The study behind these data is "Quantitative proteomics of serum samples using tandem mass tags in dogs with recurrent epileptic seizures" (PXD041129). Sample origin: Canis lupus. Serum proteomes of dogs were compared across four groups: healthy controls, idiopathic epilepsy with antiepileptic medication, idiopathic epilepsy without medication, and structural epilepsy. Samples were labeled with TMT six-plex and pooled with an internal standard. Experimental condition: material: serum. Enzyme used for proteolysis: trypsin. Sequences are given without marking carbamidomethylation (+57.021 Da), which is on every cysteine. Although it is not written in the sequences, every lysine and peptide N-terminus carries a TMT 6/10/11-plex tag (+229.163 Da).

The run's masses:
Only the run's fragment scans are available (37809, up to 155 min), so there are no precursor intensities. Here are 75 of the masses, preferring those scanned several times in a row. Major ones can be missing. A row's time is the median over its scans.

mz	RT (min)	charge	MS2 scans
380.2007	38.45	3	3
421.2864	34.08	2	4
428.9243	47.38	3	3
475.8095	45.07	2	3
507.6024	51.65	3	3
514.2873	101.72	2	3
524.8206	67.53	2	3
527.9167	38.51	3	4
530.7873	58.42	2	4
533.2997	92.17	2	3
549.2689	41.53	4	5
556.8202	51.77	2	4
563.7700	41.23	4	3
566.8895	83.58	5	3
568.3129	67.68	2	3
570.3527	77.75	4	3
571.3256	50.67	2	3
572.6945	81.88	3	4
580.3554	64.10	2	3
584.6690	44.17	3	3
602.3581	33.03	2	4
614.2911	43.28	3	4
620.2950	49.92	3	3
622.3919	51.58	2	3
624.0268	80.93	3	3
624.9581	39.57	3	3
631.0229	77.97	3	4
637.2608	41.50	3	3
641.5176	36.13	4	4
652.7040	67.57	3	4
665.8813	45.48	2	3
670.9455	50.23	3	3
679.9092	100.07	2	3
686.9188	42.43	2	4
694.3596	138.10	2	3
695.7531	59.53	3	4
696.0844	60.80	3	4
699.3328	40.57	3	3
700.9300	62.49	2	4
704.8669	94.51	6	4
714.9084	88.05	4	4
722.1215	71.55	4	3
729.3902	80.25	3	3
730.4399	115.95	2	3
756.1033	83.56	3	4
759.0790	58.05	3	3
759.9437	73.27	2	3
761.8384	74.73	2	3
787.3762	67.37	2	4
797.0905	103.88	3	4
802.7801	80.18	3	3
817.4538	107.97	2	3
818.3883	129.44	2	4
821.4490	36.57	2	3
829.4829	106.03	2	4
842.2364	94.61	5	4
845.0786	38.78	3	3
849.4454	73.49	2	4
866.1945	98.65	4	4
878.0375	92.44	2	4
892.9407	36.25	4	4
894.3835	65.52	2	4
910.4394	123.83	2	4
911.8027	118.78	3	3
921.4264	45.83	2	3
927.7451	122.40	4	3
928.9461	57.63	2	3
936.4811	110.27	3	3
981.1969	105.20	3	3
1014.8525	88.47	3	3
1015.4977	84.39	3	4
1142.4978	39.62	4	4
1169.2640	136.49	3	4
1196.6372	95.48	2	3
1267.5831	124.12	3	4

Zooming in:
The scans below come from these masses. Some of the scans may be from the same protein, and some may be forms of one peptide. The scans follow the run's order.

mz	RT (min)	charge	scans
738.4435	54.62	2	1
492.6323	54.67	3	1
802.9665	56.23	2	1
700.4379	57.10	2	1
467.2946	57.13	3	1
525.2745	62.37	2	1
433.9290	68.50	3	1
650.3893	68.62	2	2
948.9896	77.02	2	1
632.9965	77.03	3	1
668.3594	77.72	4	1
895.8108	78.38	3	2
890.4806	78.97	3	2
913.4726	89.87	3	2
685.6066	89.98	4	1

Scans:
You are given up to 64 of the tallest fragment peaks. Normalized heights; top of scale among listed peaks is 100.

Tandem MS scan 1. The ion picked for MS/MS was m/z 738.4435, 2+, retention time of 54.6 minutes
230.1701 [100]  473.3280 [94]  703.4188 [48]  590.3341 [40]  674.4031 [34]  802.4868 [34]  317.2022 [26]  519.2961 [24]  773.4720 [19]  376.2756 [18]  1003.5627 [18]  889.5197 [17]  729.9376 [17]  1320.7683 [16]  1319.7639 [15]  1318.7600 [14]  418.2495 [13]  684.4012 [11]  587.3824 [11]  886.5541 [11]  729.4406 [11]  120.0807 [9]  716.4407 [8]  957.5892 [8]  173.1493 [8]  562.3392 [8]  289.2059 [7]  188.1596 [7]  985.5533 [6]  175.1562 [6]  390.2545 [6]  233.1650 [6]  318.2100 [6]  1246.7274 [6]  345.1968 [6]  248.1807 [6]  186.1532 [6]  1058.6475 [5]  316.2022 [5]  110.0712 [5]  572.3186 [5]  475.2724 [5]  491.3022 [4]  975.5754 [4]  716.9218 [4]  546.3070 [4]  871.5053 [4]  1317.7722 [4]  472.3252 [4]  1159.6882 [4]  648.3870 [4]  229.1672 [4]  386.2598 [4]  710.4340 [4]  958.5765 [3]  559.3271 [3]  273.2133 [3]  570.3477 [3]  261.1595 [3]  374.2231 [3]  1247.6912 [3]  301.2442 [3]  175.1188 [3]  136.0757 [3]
Hits:
  STTALVSNPK [99%]
Source protein: Transthyretin (TTR, A0A8C0YWX6)
Annotated peaks: 230.17 (cleaved tag), 289.21 (a1), 317.20 (b1), 376.28 (y1), 390.25 (a2), 418.25 (b2), 473.33 (y2), 491.30 (a3), 519.30 (b3), 562.34 (a4), 570.35 (y3-NH3), 572.32 (b4-H2O), 590.33 (b4), 674.40 (y4), 703.42 (b5), 729.44 (parent-H2O++), 729.94 (parent-NH3++), 773.47 (y5), 802.49 (b6), 871.51 (b7-H2O), 886.55 (y6), 889.52 (b7), 957.59 (y7), 985.55 (b8-H2O), 1003.56 (b8), 1058.65 (y8), 1159.69 (y9)

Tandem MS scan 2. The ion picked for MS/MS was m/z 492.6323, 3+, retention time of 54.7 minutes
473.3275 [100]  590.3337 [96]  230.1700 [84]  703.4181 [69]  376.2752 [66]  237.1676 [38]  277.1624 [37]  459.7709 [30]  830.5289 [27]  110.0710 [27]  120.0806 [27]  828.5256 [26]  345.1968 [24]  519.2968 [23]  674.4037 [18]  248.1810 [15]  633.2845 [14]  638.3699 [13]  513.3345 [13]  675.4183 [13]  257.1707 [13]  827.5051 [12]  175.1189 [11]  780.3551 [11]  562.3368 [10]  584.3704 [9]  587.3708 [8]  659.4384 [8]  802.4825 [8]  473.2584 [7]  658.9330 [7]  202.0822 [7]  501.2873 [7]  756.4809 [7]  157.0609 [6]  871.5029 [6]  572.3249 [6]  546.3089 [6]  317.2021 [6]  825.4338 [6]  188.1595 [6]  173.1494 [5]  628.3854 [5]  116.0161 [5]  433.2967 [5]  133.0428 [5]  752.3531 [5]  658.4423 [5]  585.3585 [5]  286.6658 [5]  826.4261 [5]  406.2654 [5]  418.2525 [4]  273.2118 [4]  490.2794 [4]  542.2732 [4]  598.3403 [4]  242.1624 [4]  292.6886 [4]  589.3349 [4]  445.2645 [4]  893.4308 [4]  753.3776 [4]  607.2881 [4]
Same neutral mass as scan 1, in a different charge state and at about the same time. Recurring here: that scan's b2, b3, b4, b5, b6, y1, y2 and y4.
Hits:
  STTALVSNPK [99%]
Source protein: Transthyretin (TTR, A0A8C0YWX6)
Annotated peaks: 202.08 (int(SN)), 230.17 (cleaved tag), 237.17 (y2++), 317.20 (b1), 376.28 (y1), 418.25 (b2), 473.33 (y2), 501.29 (b3-H2O), 519.30 (b3), 562.34 (a4), 572.32 (b4-H2O), 587.37 (y3), 590.33 (b4), 674.40 (y4), 675.42 (a5), 703.42 (b5), 802.48 (b6), 871.50 (b7-H2O)

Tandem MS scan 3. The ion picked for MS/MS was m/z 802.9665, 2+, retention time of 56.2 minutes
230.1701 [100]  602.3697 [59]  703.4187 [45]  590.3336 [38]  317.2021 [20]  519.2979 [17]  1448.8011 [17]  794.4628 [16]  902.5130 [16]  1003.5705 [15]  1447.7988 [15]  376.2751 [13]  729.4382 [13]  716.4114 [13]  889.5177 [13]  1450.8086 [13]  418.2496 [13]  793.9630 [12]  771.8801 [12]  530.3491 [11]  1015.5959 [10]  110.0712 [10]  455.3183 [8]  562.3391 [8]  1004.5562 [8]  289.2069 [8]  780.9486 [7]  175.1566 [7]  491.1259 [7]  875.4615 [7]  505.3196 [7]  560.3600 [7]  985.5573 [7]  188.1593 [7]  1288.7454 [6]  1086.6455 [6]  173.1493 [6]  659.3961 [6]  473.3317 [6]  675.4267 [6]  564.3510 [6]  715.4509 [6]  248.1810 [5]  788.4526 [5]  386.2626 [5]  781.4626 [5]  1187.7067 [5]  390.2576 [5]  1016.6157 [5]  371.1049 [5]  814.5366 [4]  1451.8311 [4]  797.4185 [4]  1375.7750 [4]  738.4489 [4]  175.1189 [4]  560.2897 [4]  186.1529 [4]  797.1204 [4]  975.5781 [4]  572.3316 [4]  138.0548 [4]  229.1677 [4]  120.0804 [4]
Compared with scan 2, the neutral mass is about 129.04 Da heavier. Recurring here: scan 2's b1, b2, b3, b4 and b5. Shifted by that mass: scan 2's y1 to 505.32 (y2 here), y2 to 602.37 (y3 here), y3 to 716.41 (y4 here).
Hits:
  STTALVSNPKE [99%]
Source protein: Transthyretin (TTR, A0A8C0YWX6)
Annotated peaks: 230.17 (cleaved tag), 289.21 (a1), 317.20 (b1), 390.26 (a2), 418.25 (b2), 455.32 (int(PK)), 505.32 (y2), 519.30 (b3), 562.34 (a4), 572.33 (b4-H2O), 590.33 (b4), 602.37 (y3), 675.43 (a5), 703.42 (b5), 716.41 (y4), 729.44 (b10++), 793.96 (parent-H2O++), 794.46 (parent-NH3++), 889.52 (b7), 902.51 (y6), 985.56 (b8-H2O), 1003.57 (b8), 1015.60 (y7), 1086.65 (y8), 1288.75 (y10)

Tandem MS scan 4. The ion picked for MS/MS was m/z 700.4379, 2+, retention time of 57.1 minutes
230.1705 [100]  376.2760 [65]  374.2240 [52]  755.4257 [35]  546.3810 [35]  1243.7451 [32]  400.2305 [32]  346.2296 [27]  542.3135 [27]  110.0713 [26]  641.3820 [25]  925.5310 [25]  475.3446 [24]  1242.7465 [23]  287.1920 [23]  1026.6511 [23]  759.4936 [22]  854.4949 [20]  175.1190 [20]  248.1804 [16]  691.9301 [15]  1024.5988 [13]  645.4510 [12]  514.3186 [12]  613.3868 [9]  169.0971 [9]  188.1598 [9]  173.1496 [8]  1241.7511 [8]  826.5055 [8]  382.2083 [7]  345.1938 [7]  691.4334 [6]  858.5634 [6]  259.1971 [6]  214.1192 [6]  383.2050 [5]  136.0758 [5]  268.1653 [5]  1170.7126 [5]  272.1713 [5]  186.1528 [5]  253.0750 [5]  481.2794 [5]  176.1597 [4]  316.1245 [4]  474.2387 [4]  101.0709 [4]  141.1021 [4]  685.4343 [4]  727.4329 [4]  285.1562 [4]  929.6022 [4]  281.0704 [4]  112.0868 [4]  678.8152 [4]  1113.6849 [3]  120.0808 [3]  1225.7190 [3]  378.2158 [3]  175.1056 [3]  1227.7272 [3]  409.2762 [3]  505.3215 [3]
Hits:
  GSPAVNVAVK [99%]
Source protein: Transthyretin (TTR, A0A8C0YWX6)
Annotated peaks: 141.10 (int(PA-CO)), 169.10 (int(PA)), 214.12 (int(VN)), 230.17 (cleaved tag), 259.20 (a1), 268.17 (int(PAV)), 285.16 (int(AVN)), 287.19 (b1), 346.23 (a2), 374.22 (b2), 376.28 (y1), 382.21 (int(PAVN)), 475.34 (y2), 481.28 (int(PAVNV)), 505.32 (y8-NH3++), 514.32 (a4), 542.31 (b4), 546.38 (y3), 613.39 (a5), 641.38 (b5), 645.45 (y4), 691.43 (parent-H2O++), 691.93 (parent-NH3++), 727.43 (a6), 755.43 (b6), 759.49 (y5), 854.49 (b7), 858.56 (y6), 925.53 (b8), 929.60 (y7), 1024.60 (b9), 1026.65 (y8), 1113.68 (y9)

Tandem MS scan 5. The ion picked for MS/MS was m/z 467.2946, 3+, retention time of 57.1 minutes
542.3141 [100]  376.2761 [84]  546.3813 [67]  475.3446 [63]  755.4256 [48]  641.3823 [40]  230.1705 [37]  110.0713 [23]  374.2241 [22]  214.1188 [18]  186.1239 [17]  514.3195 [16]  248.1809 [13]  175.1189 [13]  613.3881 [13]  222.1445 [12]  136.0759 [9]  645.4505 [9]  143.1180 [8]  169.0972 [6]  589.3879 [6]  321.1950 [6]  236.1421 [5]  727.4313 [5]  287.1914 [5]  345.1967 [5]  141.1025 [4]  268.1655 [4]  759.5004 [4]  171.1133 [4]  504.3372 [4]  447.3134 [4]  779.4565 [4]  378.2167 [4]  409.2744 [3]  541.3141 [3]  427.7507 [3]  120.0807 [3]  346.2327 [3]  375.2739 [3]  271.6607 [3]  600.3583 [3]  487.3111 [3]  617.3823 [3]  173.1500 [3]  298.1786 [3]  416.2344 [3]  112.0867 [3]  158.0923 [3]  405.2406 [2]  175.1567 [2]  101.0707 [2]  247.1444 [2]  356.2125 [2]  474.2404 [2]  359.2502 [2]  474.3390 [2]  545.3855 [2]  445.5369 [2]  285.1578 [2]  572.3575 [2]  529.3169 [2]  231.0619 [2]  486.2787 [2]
The same neutral mass as scan 4, at another charge and at about the same time. Recurring here: that scan's b4, b5, b6, y1, y2, y3, y4 and y5.
Hits:
  GSPAVNVAVK [99%]
Source protein: Transthyretin (TTR, A0A8C0YWX6)
Annotated peaks: 141.10 (int(PA-CO)), 143.12 (int(AV-CO)), 169.10 (int(PA)), 171.11 (int(AV)), 186.12 (int(VN-CO)), 214.12 (int(VN)), 230.17 (cleaved tag), 268.17 (int(PAV)), 285.16 (int(AVN)), 287.19 (b1), 346.23 (a2), 356.21 (b2-H2O), 359.25 (y1-NH3), 374.22 (b2), 376.28 (y1), 475.34 (y2), 514.32 (a4), 542.31 (b4), 546.38 (y3), 613.39 (a5), 641.38 (b5), 645.45 (y4), 727.43 (a6), 755.43 (b6), 759.50 (y5)

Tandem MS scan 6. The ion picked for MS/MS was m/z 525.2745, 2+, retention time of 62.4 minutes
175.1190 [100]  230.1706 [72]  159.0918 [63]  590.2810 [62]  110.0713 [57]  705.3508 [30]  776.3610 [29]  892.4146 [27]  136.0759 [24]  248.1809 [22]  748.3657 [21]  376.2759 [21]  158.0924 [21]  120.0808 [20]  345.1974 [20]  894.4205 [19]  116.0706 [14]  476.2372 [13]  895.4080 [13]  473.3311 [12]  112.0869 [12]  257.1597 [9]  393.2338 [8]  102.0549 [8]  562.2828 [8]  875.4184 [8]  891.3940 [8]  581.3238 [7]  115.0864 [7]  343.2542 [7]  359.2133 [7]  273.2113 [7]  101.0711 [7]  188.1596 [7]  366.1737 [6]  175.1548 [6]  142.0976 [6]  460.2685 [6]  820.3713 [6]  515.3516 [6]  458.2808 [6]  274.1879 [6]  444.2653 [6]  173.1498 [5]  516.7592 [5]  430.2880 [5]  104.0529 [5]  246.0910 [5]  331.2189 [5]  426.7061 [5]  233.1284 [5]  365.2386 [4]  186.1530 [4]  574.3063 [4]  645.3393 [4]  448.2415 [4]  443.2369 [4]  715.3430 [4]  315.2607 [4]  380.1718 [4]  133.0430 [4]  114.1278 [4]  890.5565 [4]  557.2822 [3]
Hits:
  DTSDQVR [40%]
  something else [60%]
Source protein: Thrombospondin-4 (THBS4, A0A8C0Q5B9), if the peptide is right
Annotated peaks: 101.07 (Imm-Q), 112.09 (Imm-R-NH3), 158.09 (y1-NH3), 175.12 (y1), 230.17 (cleaved tag), 257.16 (y2-NH3), 274.19 (y2), 345.20 (b1), 516.76 (parent-NH3++), 705.35 (y6), 748.37 (a5), 776.36 (b5)

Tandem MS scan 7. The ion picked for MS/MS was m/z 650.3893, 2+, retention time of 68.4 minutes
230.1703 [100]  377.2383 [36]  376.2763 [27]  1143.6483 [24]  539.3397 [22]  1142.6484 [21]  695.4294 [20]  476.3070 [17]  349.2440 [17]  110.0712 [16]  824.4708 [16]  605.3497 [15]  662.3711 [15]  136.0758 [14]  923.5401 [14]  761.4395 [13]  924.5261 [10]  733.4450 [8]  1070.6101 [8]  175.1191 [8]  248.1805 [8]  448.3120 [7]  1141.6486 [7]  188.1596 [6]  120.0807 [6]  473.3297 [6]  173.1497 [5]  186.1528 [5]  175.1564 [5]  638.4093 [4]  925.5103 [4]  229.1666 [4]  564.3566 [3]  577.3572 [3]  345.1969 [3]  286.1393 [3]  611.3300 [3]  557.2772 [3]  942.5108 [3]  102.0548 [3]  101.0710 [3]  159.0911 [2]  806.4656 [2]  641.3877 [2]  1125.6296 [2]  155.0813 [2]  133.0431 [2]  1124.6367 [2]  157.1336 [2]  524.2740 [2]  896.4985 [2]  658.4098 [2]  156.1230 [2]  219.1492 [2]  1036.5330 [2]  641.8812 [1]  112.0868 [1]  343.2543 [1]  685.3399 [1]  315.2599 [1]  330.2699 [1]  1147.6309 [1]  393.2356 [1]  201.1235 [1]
Hits:
  FVEGVYK [99%]
Source protein: Transthyretin (TTR, A0A8C0YWX6)
Annotated peaks: 102.05 (Imm-E), 120.08 (Imm-F), 136.08 (Imm-Y), 230.17 (cleaved tag), 286.14 (int(VEG)), 349.24 (a1), 376.28 (y1), 377.24 (b1), 448.31 (a2), 476.31 (b2), 539.34 (y2), 577.36 (a3), 605.35 (b3), 638.41 (y3), 641.39 (parent-H2O++), 641.88 (parent-NH3++), 662.37 (b4), 695.43 (y4), 733.45 (a5), 761.44 (b5), 806.47 (y5-H2O), 824.47 (y5), 923.54 (y6)

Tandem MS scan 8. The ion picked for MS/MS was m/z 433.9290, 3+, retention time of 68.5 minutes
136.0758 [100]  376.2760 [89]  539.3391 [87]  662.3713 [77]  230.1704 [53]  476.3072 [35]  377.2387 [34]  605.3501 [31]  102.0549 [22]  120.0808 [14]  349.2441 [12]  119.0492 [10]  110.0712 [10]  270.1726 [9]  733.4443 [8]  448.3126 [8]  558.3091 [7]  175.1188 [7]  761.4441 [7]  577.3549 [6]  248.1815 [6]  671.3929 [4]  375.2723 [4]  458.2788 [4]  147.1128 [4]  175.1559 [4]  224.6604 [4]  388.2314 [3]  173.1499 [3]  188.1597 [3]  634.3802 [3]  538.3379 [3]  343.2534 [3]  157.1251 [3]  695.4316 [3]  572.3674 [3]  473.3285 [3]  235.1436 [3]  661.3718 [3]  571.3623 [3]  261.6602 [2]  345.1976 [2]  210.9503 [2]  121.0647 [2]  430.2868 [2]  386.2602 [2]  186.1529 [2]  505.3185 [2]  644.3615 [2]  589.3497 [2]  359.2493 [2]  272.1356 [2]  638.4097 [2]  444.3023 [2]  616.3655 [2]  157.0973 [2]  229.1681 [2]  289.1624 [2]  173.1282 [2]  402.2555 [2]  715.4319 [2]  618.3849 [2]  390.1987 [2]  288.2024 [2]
The same neutral mass as scan 7, at another charge and at about the same time. Shared peaks include that scan's b2, b3, b4, b5, y1, y2, y3 and y4.
Hits:
  FVEGVYK [99%]
Source protein: Transthyretin (TTR, A0A8C0YWX6)
Annotated peaks: 102.05 (Imm-E), 120.08 (Imm-F), 136.08 (Imm-Y), 157.10 (int(GV)), 230.17 (cleaved tag), 261.66 (y2-NH3++), 270.17 (y2++), 349.24 (a1), 359.25 (y1-NH3), 376.28 (y1), 377.24 (b1), 448.31 (a2), 476.31 (b2), 539.34 (y2), 577.35 (a3), 605.35 (b3), 634.38 (a4), 638.41 (y3), 644.36 (b4-H2O), 662.37 (b4), 695.43 (y4), 733.44 (a5), 761.44 (b5)

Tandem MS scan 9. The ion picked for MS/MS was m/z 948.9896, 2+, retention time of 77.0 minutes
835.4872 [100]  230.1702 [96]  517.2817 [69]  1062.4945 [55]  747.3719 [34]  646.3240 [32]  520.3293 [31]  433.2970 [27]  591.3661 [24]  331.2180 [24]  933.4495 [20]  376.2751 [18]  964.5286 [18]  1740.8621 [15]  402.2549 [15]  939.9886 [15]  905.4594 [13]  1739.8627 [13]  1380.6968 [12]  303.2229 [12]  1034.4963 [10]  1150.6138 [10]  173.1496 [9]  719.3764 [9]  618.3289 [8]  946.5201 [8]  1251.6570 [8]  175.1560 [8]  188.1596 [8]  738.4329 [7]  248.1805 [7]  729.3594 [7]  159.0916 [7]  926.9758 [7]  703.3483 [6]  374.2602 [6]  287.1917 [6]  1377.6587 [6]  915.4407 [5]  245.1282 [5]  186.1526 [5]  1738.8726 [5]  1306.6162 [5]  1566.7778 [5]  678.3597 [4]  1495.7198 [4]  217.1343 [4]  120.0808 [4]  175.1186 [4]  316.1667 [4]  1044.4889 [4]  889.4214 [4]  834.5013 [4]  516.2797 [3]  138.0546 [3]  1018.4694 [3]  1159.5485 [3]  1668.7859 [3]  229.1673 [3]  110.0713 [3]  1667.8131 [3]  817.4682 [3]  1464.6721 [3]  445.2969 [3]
Hits:
  TADETWEPFASGK [99%]
Source protein: Transthyretin (TTR, A0A8C0YWX6)
Annotated peaks: 120.08 (Imm-F), 159.09 (Imm-W), 217.13 (int(PF-CO)), 230.17 (cleaved tag), 245.13 (int(PF)), 303.22 (a1), 316.17 (int(PFA)), 331.22 (b1), 374.26 (a2), 376.28 (y1), 402.25 (b2), 433.30 (y2), 517.28 (b3), 520.33 (y3), 591.37 (y4), 618.33 (a4), 646.32 (b4), 719.38 (a5), 729.36 (b5-H2O), 738.43 (y5), 747.37 (b5), 835.49 (y6), 905.46 (a6), 915.44 (b6-H2O), 933.45 (b6), 939.99 (parent-H2O++), 946.52 (y7-H2O), 964.53 (y7), 1034.50 (a7), 1044.49 (b7-H2O), 1062.49 (b7), 1150.61 (y8), 1159.55 (b8), 1251.66 (y9), 1306.62 (b9), 1377.66 (b10), 1380.70 (y10), 1464.67 (b11), 1495.72 (y11)

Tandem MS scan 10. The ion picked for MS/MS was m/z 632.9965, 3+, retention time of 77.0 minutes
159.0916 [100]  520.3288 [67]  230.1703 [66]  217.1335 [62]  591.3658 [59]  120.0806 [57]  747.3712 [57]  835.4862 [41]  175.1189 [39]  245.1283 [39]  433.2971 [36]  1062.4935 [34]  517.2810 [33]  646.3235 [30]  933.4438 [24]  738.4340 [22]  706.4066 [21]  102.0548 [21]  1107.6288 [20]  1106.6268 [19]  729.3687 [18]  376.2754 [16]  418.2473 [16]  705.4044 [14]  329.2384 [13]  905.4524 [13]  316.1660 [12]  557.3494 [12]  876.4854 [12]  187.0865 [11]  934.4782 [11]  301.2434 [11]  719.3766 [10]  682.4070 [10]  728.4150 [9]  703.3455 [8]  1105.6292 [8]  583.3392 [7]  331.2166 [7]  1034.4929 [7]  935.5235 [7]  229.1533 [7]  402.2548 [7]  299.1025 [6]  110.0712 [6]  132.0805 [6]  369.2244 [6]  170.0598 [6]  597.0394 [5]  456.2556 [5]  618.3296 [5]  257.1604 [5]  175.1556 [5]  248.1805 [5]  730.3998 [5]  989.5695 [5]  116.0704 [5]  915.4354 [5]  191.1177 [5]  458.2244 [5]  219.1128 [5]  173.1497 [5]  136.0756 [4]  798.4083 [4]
The same neutral mass as scan 9, at another charge and at about the same time. Shared peaks include that scan's b6, b7, y1, y2, y3, y4, y5 and y6.
Hits:
  TADETWEPFASGK [99%]
Source protein: Transthyretin (TTR, A0A8C0YWX6)
Annotated peaks: 102.05 (Imm-E), 120.08 (Imm-F), 159.09 (Imm-W), 191.12 (int(FA-CO)), 217.13 (int(PF-CO)), 219.11 (int(FA)), 230.17 (cleaved tag), 245.13 (int(PF)), 316.17 (int(PFA)), 331.22 (b1), 376.28 (y1), 402.25 (b2), 418.25 (y6++), 433.30 (y2), 517.28 (b3), 520.33 (y3), 591.37 (y4), 618.33 (a4), 646.32 (b4), 719.38 (a5), 738.43 (y5), 747.37 (b5), 835.49 (y6), 905.45 (a6), 915.44 (b6-H2O), 933.44 (b6), 1034.49 (a7), 1062.49 (b7)

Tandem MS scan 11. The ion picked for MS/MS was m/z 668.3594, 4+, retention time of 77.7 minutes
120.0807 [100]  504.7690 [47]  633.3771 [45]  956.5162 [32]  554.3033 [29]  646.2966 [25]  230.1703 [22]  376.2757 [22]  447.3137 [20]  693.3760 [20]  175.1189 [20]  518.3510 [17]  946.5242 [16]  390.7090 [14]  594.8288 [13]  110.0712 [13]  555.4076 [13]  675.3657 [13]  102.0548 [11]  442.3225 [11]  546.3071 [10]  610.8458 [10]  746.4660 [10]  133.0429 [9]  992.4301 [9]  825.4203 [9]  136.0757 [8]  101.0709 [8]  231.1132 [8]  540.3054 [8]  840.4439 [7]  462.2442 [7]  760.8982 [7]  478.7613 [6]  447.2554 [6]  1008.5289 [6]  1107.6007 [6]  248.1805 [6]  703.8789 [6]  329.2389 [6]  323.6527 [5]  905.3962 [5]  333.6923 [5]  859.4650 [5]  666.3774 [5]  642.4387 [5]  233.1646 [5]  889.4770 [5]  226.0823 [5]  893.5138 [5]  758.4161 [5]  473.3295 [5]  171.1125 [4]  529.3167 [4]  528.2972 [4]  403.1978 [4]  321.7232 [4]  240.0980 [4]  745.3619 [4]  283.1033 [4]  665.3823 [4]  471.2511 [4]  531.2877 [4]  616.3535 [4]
Hits:
  LGEHNIDVLEGNEQFIN(deam)AAK [99%]
Source protein: Trypsin (P00761, Sus scrofa), a common contaminant
Annotated peaks: 101.07 (Imm-Q), 102.05 (Imm-E), 110.07 (Imm-H), 120.08 (Imm-F), 230.17 (cleaved tag), 333.69 (b4++), 376.28 (y1), 447.26 (b6++), 447.31 (y2), 504.77 (b7++), 518.35 (y3), 529.32 (b3), 554.30 (b8++), 610.85 (b9++), 616.35 (y4-NH3), 633.38 (y4), 666.38 (b4), 675.37 (b10++), 703.88 (b11++), 746.47 (y5), 760.90 (b12++), 825.42 (b13++), 1008.53 (b7), 1107.60 (b8)

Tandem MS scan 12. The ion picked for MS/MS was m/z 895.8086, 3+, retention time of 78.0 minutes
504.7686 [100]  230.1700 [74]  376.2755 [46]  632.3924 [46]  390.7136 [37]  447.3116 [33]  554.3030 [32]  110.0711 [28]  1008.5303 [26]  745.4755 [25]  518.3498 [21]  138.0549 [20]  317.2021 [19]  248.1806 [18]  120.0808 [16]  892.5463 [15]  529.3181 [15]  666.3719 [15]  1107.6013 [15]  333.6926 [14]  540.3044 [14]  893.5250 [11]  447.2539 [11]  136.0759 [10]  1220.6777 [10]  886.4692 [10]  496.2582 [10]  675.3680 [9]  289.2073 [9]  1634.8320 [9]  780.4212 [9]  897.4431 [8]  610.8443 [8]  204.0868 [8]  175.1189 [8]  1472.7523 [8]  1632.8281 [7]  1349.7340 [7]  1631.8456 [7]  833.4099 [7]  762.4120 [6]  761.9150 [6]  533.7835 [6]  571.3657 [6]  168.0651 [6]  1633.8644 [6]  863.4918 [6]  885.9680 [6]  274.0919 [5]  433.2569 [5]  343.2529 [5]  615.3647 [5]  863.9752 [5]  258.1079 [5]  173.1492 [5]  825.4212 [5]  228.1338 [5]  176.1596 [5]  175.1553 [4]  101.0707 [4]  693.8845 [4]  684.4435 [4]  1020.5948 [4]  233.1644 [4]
Hits: unassigned

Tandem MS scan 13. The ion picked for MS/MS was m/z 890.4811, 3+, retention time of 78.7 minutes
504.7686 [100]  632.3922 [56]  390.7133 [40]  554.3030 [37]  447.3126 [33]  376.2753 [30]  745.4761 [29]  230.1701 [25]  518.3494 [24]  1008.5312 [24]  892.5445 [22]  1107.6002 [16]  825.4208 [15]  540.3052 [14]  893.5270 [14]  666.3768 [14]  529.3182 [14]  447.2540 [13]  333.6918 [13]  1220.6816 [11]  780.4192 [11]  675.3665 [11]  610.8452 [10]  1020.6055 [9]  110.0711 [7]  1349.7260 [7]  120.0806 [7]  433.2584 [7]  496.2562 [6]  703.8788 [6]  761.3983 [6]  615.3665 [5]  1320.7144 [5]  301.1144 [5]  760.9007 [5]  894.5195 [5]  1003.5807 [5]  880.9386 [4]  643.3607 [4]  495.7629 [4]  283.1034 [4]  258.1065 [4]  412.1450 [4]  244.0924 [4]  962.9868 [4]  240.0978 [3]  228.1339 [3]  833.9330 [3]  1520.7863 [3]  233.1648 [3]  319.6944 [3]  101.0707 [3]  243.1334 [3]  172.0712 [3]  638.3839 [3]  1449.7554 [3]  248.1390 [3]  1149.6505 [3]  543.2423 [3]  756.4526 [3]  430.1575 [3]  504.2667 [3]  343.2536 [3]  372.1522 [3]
Compared with scan 11, the neutral mass is about 0.99 Da lighter. Recurring here: scan 11's b9++, b10++, b11++, b12++, b13++, y1, y2 and y3. Moved by the same mass: that scan's y4 to 632.39, y5 to 745.48.
Hits:
  LGEHNIDVLEGNEQFINAAK [99%]
Source protein: Trypsin (P00761, Sus scrofa), a common contaminant
Annotated peaks: 101.07 (Imm-Q), 110.07 (Imm-H), 120.08 (Imm-F), 172.07 (int(GN)), 228.13 (int(NI)), 230.17 (cleaved tag), 240.10 (int(EQ-H2O)), 243.13 (int(LE)), 244.09 (int(NE)), 258.11 (int(EQ)), 283.10 (int(EGN-H2O)), 301.11 (int(EGN)), 333.69 (b4++), 343.25 (b1), 372.15 (int(NEQ)), 376.28 (y1), 390.71 (b5++), 430.16 (int(EGNE)), 447.25 (b6++), 447.31 (y2), 495.76 (b7-H2O++), 496.26 (b7-NH3++), 504.77 (b7++), 518.35 (y3), 529.32 (b3), 554.30 (b8++), 610.85 (b9++), 615.37 (y4-NH3), 632.39 (y4), 638.38 (a4), 666.38 (b4), 675.37 (b10++), 703.88 (b11++), 745.48 (y5), 760.90 (b12++), 761.40 (b12++ isotope), 780.42 (b5), 825.42 (b13++), 880.94 (b14-NH3++), 892.54 (y6), 962.99 (b15++), 1003.58 (y7-NH3), 1008.53 (b7), 1020.61 (y7), 1107.60 (b8), 1149.65 (y8), 1220.68 (b9), 1320.71 (y10), 1349.73 (b10), 1449.76 (y11), 1520.79 (b12)

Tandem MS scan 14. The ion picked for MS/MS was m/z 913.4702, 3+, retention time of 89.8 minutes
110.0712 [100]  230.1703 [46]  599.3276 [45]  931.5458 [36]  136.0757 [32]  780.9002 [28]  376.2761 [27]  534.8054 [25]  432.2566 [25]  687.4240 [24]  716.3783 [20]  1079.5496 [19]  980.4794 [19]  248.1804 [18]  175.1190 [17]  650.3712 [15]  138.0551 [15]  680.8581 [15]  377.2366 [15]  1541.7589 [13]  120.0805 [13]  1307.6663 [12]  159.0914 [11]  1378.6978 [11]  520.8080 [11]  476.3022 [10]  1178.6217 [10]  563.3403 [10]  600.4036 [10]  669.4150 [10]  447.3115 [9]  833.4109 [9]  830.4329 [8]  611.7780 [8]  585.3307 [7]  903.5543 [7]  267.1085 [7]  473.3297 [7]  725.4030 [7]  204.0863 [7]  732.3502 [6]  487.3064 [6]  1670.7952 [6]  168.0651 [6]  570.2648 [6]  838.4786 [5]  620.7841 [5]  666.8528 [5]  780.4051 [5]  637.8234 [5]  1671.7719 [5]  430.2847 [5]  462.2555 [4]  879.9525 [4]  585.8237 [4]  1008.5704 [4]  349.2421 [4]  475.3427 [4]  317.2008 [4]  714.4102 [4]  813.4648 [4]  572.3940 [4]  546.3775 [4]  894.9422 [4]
Hits:
  SLGISPFHEYAEVVFTANDSGLR [99%]
Source protein: Transthyretin (TTR, A0A8C0YWX6)
Annotated peaks: 110.07 (Imm-H), 120.08 (Imm-F), 136.08 (Imm-Y), 175.12 (y1), 230.17 (cleaved tag), 267.11 (int(HE)), 317.20 (b1), 430.28 (b2), 432.26 (y4), 487.31 (b3), 534.81 (b8++), 599.33 (b9++), 669.42 (b5-H2O), 680.86 (b10++), 687.42 (b5), 716.38 (b11++), 780.90 (b12++), 830.43 (b13++), 833.41 (y8), 903.55 (a7), 931.55 (b7), 980.48 (y9), 1079.55 (y10), 1178.62 (y11), 1307.67 (y12), 1378.70 (y13), 1541.76 (y14), 1670.80 (y15)

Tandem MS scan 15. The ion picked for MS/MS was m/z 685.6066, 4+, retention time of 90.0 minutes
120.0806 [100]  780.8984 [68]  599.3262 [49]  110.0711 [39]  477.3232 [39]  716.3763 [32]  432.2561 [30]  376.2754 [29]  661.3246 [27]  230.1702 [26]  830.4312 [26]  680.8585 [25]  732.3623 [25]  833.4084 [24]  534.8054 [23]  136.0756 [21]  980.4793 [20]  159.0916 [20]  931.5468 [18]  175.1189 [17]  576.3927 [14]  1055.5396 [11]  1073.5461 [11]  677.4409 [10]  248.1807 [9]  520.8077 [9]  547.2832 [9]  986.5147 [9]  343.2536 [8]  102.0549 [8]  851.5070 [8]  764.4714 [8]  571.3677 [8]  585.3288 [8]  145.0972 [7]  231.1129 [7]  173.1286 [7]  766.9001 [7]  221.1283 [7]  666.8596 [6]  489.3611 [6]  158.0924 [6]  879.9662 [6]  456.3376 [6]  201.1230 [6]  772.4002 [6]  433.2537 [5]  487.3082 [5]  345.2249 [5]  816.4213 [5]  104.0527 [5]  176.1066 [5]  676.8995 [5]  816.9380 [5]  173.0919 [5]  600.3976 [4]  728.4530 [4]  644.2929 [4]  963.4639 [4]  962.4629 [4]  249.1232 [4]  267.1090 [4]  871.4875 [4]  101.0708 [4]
Hits:
  SLGISPFHEYAEVVFTANDSGLR selected as M+1 [99%]
Source protein: Transthyretin (TTR, A0A8C0YWX6)
Annotated peaks: 102.05 (Imm-E), 110.07 (Imm-H), 120.08 (Imm-F), 136.08 (Imm-Y), 145.10 (int(TA-CO)), 158.09 (y1-NH3), 173.09 (int(TA)), 173.13 (int(IS-CO)), 175.12 (y1), 201.12 (int(IS)), 221.13 (int(FT-CO)), 230.17 (cleaved tag), 231.11 (int(FT-H2O)), 249.12 (int(FT)), 267.11 (int(HE)), 345.22 (y3), 432.26 (y4), 487.31 (b3), 534.81 (b8++), 547.28 (y5), 599.33 (b9++), 600.40 (b4), 644.29 (y6-NH3), 661.32 (y6), 680.86 (b10++), 716.38 (b11++), 732.36 (y7), 780.90 (b12++), 830.43 (b13++), 833.41 (y8), 879.97 (b14++), 931.55 (b7), 962.46 (y9-H2O), 963.46 (y9-H2O isotope), 980.48 (y9)

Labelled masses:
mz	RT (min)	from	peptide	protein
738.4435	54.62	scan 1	STTALVSNPK	TTR
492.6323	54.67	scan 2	STTALVSNPK	TTR
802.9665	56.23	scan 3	STTALVSNPKE	TTR
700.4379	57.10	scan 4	GSPAVNVAVK	TTR
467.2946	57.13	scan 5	GSPAVNVAVK	TTR
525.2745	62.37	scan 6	DTSDQVR (only a guess)	THBS4, if the peptide is right
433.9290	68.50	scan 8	FVEGVYK	TTR
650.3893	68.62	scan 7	FVEGVYK	TTR
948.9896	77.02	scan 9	TADETWEPFASGK	TTR
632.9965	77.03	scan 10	TADETWEPFASGK	TTR
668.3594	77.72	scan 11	LGEHNIDVLEGNEQFIN(deam)AAK	Trypsin (P00761) of Sus scrofa, a contaminant
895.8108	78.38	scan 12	not assigned	-
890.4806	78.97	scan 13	LGEHNIDVLEGNEQFINAAK	Trypsin (P00761) of Sus scrofa, a contaminant
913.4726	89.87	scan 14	SLGISPFHEYAEVVFTANDSGLR	TTR
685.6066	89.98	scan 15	SLGISPFHEYAEVVFTANDSGLR selected as M+1	TTR

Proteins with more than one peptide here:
- Scans 1, 2, 3, 4, 5, 7, 8, 9, 10, 14 and 15: 6 peptides of Transthyretin (TTR, A0A8C0YWX6). These scans cover residues 42-51, 56-68, 84-90, 101-123 and 137-147 of its 147 residues.